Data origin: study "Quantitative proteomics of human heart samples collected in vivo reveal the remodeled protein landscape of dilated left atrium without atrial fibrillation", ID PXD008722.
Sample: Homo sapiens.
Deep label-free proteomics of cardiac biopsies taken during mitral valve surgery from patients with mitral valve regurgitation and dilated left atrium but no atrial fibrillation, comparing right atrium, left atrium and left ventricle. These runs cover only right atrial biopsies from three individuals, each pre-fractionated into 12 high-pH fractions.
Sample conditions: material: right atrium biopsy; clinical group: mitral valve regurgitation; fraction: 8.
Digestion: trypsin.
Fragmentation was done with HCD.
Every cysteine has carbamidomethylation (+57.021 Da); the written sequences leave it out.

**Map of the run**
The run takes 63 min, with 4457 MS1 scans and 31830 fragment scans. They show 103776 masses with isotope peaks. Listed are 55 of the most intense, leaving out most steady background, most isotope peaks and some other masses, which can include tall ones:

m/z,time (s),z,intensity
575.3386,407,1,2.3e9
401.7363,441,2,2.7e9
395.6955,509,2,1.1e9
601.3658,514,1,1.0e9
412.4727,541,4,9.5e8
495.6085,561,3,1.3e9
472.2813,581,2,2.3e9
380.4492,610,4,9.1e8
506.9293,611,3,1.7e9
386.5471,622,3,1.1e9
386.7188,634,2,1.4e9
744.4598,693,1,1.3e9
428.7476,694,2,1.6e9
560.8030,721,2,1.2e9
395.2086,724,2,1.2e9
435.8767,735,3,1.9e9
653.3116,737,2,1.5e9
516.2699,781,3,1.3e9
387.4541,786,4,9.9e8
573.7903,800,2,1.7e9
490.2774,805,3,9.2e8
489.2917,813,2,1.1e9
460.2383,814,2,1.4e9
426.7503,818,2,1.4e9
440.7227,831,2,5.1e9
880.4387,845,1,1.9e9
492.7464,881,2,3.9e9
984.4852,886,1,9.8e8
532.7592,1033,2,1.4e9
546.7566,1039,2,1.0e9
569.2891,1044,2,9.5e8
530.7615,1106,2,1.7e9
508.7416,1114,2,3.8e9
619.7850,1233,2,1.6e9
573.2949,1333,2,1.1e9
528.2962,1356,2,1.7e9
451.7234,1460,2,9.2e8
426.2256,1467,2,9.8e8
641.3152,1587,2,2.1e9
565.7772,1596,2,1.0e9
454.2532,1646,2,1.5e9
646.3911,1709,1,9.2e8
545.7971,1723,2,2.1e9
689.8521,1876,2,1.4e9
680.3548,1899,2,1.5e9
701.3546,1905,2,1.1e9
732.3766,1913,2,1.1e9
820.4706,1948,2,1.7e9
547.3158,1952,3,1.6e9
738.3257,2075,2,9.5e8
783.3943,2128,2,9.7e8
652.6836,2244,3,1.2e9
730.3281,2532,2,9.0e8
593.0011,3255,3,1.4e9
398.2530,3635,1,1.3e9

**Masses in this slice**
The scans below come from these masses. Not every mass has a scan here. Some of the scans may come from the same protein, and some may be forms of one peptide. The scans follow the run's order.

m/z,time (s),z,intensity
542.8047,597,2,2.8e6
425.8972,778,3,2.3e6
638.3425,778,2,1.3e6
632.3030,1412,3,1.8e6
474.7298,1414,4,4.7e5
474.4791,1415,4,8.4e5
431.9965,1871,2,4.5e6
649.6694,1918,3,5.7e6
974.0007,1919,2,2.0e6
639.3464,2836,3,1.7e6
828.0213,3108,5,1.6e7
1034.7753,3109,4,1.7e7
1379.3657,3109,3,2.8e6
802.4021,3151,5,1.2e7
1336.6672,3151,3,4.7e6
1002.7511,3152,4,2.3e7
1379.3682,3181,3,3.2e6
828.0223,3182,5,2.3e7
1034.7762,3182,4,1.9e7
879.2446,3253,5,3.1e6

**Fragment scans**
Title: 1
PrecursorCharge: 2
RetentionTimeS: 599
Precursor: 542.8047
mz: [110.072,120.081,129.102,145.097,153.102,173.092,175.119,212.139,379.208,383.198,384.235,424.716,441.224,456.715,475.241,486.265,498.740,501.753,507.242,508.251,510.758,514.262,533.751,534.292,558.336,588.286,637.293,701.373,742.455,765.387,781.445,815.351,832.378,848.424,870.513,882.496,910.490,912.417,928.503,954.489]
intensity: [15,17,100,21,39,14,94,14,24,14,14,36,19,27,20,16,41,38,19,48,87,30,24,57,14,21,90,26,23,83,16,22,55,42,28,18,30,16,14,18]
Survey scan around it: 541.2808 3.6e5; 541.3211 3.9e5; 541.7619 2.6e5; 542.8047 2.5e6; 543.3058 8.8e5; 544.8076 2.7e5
Rank 1: INRIFHER 99%
From: Dynamin-2 (DNM2, P50570) (or a close relative)
Fragment ions: 175.119 -> y1, 534.292 -> prec-NH3^2, 910.490 -> b7, 701.373 -> y5, 588.286 -> y4, 441.224 -> y3, 954.489 -> y7-NH3, 882.496 -> a7, 120.081 -> Imm-F, 486.265 -> y7^2, 781.445 -> b6, 110.072 -> Imm-H, 384.235 -> b3

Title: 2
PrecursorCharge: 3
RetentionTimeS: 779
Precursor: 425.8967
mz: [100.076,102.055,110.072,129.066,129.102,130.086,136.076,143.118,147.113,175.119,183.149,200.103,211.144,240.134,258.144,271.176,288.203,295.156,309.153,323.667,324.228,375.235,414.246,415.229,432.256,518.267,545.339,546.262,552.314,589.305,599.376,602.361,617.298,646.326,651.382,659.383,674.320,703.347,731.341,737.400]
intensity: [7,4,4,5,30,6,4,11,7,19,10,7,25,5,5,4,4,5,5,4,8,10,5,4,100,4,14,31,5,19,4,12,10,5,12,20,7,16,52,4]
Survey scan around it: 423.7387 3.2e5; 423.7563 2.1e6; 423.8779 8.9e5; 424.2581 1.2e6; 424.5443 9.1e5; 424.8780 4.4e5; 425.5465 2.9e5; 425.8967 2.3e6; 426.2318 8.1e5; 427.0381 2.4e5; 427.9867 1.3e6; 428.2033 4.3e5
Rank 1: SRTSGGAGGLGSLR 99%
From: Desmin (DES, P17661)
Fragment ions: 432.256 -> y4, 731.341 -> b9, 546.262 -> b6, 659.383 -> y7, 175.119 -> y1, 589.305 -> a7, 703.347 -> a9, 545.339 -> y5, 602.361 -> y6, 375.235 -> y3, 617.298 -> b7, 674.320 -> b8, 240.134 -> int(LGS-H2O), 129.066 -> int(GA), 414.246 -> y4-H2O, 258.144 -> int(LGS), 309.153 -> b7^2, 646.326 -> a8, 271.176 -> y2-NH3, 288.203 -> y2, 518.267 -> a6, 415.229 -> y4-NH3

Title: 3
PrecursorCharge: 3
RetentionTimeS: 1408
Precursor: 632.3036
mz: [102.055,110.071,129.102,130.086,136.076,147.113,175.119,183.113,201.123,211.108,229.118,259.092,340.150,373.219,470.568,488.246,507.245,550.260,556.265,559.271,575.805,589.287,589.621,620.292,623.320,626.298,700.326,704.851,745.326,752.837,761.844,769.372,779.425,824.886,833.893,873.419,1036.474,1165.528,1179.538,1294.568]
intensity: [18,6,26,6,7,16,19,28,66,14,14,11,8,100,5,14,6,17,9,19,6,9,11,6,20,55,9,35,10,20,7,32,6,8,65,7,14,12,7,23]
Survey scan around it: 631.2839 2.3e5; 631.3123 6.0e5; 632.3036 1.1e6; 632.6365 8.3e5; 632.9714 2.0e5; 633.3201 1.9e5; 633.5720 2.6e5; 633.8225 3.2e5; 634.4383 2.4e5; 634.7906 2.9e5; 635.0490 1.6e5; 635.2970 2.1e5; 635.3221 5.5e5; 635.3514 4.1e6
Rank 1: EVEEYKNFRPDDPTR 99%
From: Dynamin-2 (DNM2, P50570)
Fragment ions: 373.219 -> y3, 201.123 -> a2, 833.893 -> y13^2, 626.298 -> prec-H2O^3, 704.851 -> y11^2, 769.372 -> y12^2, 623.320 -> y10^2, 752.837 -> b12-H2O^2, 559.271 -> y9^2, 175.119 -> y1, 102.055 -> a1, 229.118 -> b2, 488.246 -> y4, 211.108 -> b2-H2O, 259.092 -> int(EE), 556.265 -> y13^3, 700.326 -> y6, 589.287 -> b9-H2O^2, 824.886 -> y13-H2O^2, 340.150 -> b3-H2O, 136.076 -> Imm-Y, 761.844 -> b12^2

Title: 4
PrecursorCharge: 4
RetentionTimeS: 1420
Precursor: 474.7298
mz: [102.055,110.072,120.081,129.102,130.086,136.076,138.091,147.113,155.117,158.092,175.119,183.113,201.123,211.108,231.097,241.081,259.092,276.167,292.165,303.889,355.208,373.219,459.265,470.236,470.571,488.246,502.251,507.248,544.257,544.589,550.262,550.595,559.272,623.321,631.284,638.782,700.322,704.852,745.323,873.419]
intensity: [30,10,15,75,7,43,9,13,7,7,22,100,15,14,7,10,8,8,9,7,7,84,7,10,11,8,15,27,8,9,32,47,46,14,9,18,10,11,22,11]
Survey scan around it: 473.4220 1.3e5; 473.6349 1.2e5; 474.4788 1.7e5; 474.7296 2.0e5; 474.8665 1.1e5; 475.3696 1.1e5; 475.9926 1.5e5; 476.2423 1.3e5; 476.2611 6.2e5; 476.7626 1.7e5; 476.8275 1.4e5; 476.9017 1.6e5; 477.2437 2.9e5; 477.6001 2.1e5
Rank 1: EVEEYKNFRPDDPTR picked at isotope +1 99%
From: Dynamin-2 (DNM2, P50570)
Fragment ions: 373.219 -> y3, 559.272 -> y9^2, 136.076 -> Imm-Y, 550.262 -> y9-H2O^2, 102.055 -> a1, 175.119 -> y1, 120.081 -> Imm-F, 502.251 -> y8^2, 201.123 -> a2, 211.108 -> b2-H2O, 623.321 -> y10^2, 470.571 -> y11^3 M+1, 704.852 -> y11^2, 700.322 -> y6, 241.081 -> int(EE-H2O), 470.236 -> y11^3, 292.165 -> int(YK), 259.092 -> int(EE), 488.246 -> y4, 276.167 -> y2, 355.208 -> y3-H2O, 231.097 -> int(EE-CO), 158.092 -> y1-NH3

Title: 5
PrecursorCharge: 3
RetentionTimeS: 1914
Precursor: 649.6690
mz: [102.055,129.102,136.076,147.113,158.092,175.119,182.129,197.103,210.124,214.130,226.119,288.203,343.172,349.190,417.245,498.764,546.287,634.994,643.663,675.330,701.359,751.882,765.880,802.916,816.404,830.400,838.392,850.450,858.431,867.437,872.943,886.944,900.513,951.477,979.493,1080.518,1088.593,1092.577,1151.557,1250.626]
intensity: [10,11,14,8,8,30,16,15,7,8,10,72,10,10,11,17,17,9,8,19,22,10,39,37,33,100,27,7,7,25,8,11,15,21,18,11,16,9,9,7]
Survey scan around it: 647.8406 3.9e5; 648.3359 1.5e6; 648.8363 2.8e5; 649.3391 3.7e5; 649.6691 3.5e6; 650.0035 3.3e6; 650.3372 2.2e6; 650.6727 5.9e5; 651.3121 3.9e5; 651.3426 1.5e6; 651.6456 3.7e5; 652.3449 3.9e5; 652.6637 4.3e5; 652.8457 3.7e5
Rank 1: GREPTRVAELYEEELR 99%
From: Desmin (DES, P17661)
Fragment ions: 830.400 -> b14^2, 288.203 -> y2, 765.880 -> b13^2, 802.916 -> y13^2, 175.119 -> y1, 838.392 -> y6, 867.437 -> y14^2, 701.359 -> b12^2, 951.477 -> y7, 675.330 -> y5, 979.493 -> b9-NH3, 498.764 -> b9^2, 546.287 -> y4, 197.103 -> b2-NH3, 136.076 -> Imm-Y, 886.944 -> b15^2, 417.245 -> y3, 1080.518 -> y8, 349.190 -> b6^2, 343.172 -> b3, 102.055 -> Imm-E, 1092.577 -> b10-NH3, 1151.557 -> y9, 214.130 -> b2, 643.663 -> prec-H2O^3, 158.092 -> y1-NH3, 858.431 -> y14-H2O^2, 1250.626 -> y10, 850.450 -> b8-NH3

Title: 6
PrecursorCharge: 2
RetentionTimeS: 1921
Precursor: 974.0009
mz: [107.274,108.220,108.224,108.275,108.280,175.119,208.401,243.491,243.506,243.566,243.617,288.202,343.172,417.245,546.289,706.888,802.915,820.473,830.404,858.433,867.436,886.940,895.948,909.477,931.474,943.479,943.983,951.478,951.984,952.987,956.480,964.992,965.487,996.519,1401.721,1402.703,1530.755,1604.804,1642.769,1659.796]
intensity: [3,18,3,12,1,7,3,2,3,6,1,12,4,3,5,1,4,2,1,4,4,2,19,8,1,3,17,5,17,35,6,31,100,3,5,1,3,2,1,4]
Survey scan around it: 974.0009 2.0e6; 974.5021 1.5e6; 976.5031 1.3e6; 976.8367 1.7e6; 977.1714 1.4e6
The same neutral mass as scan 5, at another charge and at about the same time. The peaks in common include that scan's b15^2, y1, y2, y3, y4, y7, y13^2 and y14^2.
Rank 1: GREPTRVAELYEEELR 90%
From: Desmin (DES, P17661)
Fragment ions: 965.487 -> prec-NH3^2, 964.992 -> prec-H2O^2, 288.202 -> y2, 175.119 -> y1, 546.289 -> y4, 951.478 -> y7, 1401.721 -> b12, 867.436 -> y14^2, 343.172 -> b3, 858.433 -> y14-H2O^2, 802.915 -> y13^2, 1659.796 -> b14, 996.519 -> b9, 417.245 -> y3, 1530.755 -> b13, 886.940 -> b15^2, 830.404 -> b14^2, 1642.769 -> b14-NH3

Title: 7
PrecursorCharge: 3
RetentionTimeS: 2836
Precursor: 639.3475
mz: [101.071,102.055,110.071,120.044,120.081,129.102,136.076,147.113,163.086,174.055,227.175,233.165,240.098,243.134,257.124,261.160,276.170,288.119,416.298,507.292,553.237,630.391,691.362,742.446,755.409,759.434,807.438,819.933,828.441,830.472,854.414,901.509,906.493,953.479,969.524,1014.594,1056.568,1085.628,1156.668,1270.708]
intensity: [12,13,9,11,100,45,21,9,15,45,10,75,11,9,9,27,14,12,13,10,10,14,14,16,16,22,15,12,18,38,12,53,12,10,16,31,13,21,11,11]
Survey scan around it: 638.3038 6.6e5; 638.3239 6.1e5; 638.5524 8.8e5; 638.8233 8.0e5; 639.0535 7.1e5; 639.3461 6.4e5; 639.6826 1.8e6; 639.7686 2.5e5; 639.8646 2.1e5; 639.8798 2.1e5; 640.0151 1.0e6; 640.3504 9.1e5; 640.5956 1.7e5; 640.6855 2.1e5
Rank 1: FLEQQNAALAAEVN[+0.9840]RLK 98%
From: Desmin (DES, P17661)
Fragment ions: 120.081 -> Imm-F, 233.165 -> a2, 901.509 -> y8, 129.102 -> y1-H2O, 830.472 -> y7, 1014.594 -> y9, 261.160 -> b2, 759.434 -> y6, 1085.628 -> y10, 828.441 -> y15^2, 755.409 -> y14-NH3^2, 630.391 -> y5, 102.055 -> Imm-E, 416.298 -> y3, 819.933 -> y15-NH3^2, 101.071 -> Imm-Q, 1156.668 -> y11, 1270.708 -> y12, 243.134 -> int(LE), 257.124 -> int(QQ), 147.113 -> y1

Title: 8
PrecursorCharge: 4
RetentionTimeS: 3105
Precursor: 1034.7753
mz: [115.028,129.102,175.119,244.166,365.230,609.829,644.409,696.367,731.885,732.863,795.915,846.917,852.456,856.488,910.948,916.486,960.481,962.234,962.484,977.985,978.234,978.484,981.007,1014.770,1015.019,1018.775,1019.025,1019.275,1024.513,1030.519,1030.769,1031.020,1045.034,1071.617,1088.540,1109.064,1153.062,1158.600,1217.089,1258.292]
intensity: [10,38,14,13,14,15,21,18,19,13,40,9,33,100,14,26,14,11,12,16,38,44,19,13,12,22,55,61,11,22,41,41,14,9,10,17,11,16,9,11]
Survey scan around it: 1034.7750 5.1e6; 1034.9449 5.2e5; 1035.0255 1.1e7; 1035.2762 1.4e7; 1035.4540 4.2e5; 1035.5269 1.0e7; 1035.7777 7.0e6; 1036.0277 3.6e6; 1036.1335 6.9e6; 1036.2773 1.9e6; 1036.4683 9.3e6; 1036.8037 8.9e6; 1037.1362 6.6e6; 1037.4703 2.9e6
Rank 1: KVHEEEIRELQAQLQEQQVQVEMDM[+15.9949]SKPDLTAALR 90% / KVHEEEIRELQAQLQEQQVQVEM[+15.9949]DMSKPDLTAALR 10%
The peaks do not settle the modification site.
From: Desmin (DES, P17661)
Fragment ions, assuming the first: 856.488 -> y8, 1019.275 -> prec-CH4SO^4 M+2, 1019.025 -> prec-CH4SO^4 M+1, 978.484 -> y33^4 M+2, 1031.020 -> prec-NH3^4 M+2, 1030.769 -> prec-NH3^4 M+1, 795.915 -> b13^2, 978.234 -> y33^4 M+1, 852.456 -> b14^2, 916.486 -> b15^2, 1018.775 -> prec-CH4SO^4, 1030.519 -> prec-NH3^4, 644.409 -> y6, 981.007 -> b16^2, 731.885 -> b12^2, 696.367 -> b11^2, 1109.064 -> b18^2, 977.985 -> y33^4, 1158.600 -> b19^2, 609.829 -> y11^2, 960.481 -> y17^2, 1045.034 -> b17^2, 365.230 -> b3, 175.119 -> y1, 910.948 -> y16^2, 732.863 -> y13^2, 1024.513 -> y18^2, 1153.062 -> y20^2, 1088.540 -> y19^2, 1217.089 -> y21^2, 846.917 -> y15^2, 1071.617 -> y10

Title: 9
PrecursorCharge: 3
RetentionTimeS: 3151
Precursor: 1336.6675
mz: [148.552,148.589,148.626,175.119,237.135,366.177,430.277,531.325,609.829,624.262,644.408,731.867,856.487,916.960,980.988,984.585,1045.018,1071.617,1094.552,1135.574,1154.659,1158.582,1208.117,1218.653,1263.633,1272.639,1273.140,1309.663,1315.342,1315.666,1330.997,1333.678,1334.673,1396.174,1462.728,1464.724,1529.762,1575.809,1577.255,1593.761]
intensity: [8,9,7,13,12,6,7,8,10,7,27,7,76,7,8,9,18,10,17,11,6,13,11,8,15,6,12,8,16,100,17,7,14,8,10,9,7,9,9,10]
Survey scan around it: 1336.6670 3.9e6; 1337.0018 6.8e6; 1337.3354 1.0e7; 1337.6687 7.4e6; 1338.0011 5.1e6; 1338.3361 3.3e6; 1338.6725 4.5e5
Relative to scan 8, the neutral mass is about 128.09 Da lighter. The peaks in common include scan 8's y1, y6, y8, y10 and y11^2. Shifted by that mass, divided by the ion's charge: scan 8's b3 to 237.135 (b2 here), b13^2 to 731.867 (b12^2 here), b16^2 to 916.960 (b15^2 here), b17^2 to 980.988 (b16^2 here), b18^2 to 1045.018 (b17^2 here).
Rank 1: VHEEEIRELQAQLQEQQVQVEMDM[+15.9949]SKPDLTAALR 99%
From: Desmin (DES, P17661)
Fragment ions: 1315.666 -> y12-H2O, 856.487 -> y8, 644.408 -> y6, 1045.018 -> b17^2, 1094.552 -> b18^2, 1330.997 -> prec-NH3^3, 1263.633 -> b10, 1334.673 -> b11, 175.119 -> y1, 1158.582 -> b19^2, 1273.140 -> b21^2 M+1, 237.135 -> b2, 1208.117 -> b20^2, 1135.574 -> b9, 609.829 -> y11^2, 1462.728 -> b12, 1593.761 -> y14, 1071.617 -> y10, 1464.724 -> y13, 1575.809 -> b13, 984.585 -> y9, 531.325 -> y5, 1218.653 -> y11, 980.988 -> b16^2, 731.867 -> b12^2, 1333.678 -> y12, 430.277 -> y4, 916.960 -> b15^2, 624.262 -> b5, 1529.762 -> y14-CH4SO, 1272.639 -> b21^2, 1154.659 -> y11-CH4SO, 366.177 -> b3

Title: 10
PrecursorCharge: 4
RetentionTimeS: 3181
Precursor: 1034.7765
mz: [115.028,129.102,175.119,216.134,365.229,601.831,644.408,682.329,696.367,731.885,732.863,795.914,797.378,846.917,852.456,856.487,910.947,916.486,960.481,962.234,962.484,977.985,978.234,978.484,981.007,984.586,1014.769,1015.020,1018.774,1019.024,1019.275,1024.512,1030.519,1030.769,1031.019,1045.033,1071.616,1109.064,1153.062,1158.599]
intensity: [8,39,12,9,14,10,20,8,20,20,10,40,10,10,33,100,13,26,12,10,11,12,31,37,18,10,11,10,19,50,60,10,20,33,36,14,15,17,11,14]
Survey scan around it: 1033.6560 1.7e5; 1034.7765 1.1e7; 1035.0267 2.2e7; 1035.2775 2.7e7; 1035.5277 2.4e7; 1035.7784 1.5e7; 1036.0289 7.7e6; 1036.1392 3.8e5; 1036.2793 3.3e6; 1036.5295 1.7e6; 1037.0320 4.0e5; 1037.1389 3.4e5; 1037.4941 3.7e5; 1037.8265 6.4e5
The same precursor as scan 8. A modification may sit on another residue here, which would move the fragments between the two sites. Shared peaks include scan 8's y10, y13^2, y15^2, y16^2, y17^2, y18^2, y20^2 and y33^4.
Rank 1: KVHEEEIRELQAQLQEQQVQVEM[+15.9949]DMSKPDLTAALR 85% / KVHEEEIRELQAQLQEQQVQVEMDM[+15.9949]SKPDLTAALR 10%
The peaks do not settle the modification site.
From: Desmin (DES, P17661)
Fragment ions, assuming the first: 856.487 -> y8, 1019.275 -> prec-CH4SO^4 M+2, 1019.024 -> prec-CH4SO^4 M+1, 795.914 -> b13^2, 978.484 -> y33^4 M+2, 1031.019 -> prec-NH3^4 M+2, 1030.769 -> prec-NH3^4 M+1, 852.456 -> b14^2, 978.234 -> y33^4 M+1, 916.486 -> b15^2, 644.408 -> y6, 696.367 -> b11^2, 1030.519 -> prec-NH3^4, 731.885 -> b12^2, 1018.774 -> prec-CH4SO^4, 981.007 -> b16^2, 1109.064 -> b18^2, 1071.616 -> y10, 1158.599 -> b19^2, 365.229 -> b3, 1045.033 -> b17^2, 910.947 -> y16^2, 960.481 -> y17^2, 977.985 -> y33^4, 175.119 -> y1, 1153.062 -> y20^2, 1024.512 -> y18^2, 846.917 -> y15^2, 732.863 -> y13^2, 797.378 -> y14^2, 601.831 -> y11^2, 984.586 -> y9, 216.134 -> int(SK)

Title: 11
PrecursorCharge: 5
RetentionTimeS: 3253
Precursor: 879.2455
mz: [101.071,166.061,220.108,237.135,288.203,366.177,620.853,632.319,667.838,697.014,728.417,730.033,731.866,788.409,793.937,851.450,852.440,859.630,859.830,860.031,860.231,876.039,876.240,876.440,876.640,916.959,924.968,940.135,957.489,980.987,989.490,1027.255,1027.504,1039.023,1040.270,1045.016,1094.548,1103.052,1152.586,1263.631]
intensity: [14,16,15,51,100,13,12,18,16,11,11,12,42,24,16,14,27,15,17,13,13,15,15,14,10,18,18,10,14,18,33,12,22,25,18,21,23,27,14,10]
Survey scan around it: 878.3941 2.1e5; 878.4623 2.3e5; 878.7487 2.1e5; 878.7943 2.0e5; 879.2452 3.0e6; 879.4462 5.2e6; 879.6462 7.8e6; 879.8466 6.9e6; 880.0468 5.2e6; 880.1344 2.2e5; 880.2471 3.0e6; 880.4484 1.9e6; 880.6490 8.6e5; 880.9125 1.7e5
Against scan 9, the neutral mass is about 384.21 Da heavier. The peaks in common include scan 9's b2, b3, b10, b12^2, b15^2, b16^2, b17^2 and b18^2.
Rank 1: VHEEEIRELQAQLQEQQVQVEM[+15.9949]DMSKPDLTAALRDIR 95%
From: Desmin (DES, P17661)
Fragment ions: 288.203 -> y2, 237.135 -> b2, 731.866 -> b12^2, 989.490 -> y17^2, 1103.052 -> y19^2, 852.440 -> b14^2, 1039.023 -> y18^2, 788.409 -> b13^2, 1094.548 -> b18^2, 1045.016 -> b17^2, 980.987 -> b16^2, 924.968 -> y16^2, 632.319 -> b10^2, 916.959 -> b15^2, 667.838 -> b11^2, 793.937 -> y14^2, 851.450 -> y15^2, 1152.586 -> y20^2, 101.071 -> Imm-Q, 957.489 -> y17-CH4SO^2, 366.177 -> b3, 620.853 -> y11^2, 730.033 -> b18^3, 728.417 -> y13^2, 697.014 -> b17^3, 1263.631 -> b10

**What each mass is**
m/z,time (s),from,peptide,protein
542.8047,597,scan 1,INRIFHER,DNM2 (or a close relative)
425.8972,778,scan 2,SRTSGGAGGLGSLR,DES
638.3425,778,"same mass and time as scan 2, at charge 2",SRTSGGAGGLGSLR,DES
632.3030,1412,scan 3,EVEEYKNFRPDDPTR,DNM2
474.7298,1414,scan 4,EVEEYKNFRPDDPTR picked at isotope +1,DNM2
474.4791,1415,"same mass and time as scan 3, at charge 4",EVEEYKNFRPDDPTR,DNM2
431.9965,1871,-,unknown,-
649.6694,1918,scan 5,GREPTRVAELYEEELR,DES
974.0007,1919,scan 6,GREPTRVAELYEEELR,DES
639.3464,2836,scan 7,FLEQQNAALAAEVN[+0.9840]RLK,DES
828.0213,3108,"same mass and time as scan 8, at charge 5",KVHEEEIRELQAQLQEQQVQVEMDM[+15.9949]SKPDLTAALR (site uncertain),DES
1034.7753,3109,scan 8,KVHEEEIRELQAQLQEQQVQVEMDM[+15.9949]SKPDLTAALR (site uncertain),DES
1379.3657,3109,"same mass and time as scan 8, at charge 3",KVHEEEIRELQAQLQEQQVQVEMDM[+15.9949]SKPDLTAALR (site uncertain),DES
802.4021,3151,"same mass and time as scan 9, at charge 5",VHEEEIRELQAQLQEQQVQVEMDM[+15.9949]SKPDLTAALR,DES
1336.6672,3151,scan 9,VHEEEIRELQAQLQEQQVQVEMDM[+15.9949]SKPDLTAALR,DES
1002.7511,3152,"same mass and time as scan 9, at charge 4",VHEEEIRELQAQLQEQQVQVEMDM[+15.9949]SKPDLTAALR,DES
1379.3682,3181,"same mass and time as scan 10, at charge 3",KVHEEEIRELQAQLQEQQVQVEM[+15.9949]DMSKPDLTAALR (site uncertain),DES
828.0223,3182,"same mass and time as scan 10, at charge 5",KVHEEEIRELQAQLQEQQVQVEM[+15.9949]DMSKPDLTAALR (site uncertain),DES
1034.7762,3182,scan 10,KVHEEEIRELQAQLQEQQVQVEM[+15.9949]DMSKPDLTAALR (site uncertain),DES
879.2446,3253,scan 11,VHEEEIRELQAQLQEQQVQVEM[+15.9949]DMSKPDLTAALRDIR,DES

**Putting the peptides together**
- Scans 1, 3 and 4: 2 peptides of Dynamin-2 (DNM2, P50570). These scans cover residues 310-324 and 362-369 of its 870 residues. 1 of the peptides could also come from a close relative.
- Scans 2, 5, 6, 7, 8, 9, 10 and 11: 6 peptides of Desmin (DES, P17661). These scans cover residues 57-70, 128-160 and 241-278 of its 470 residues.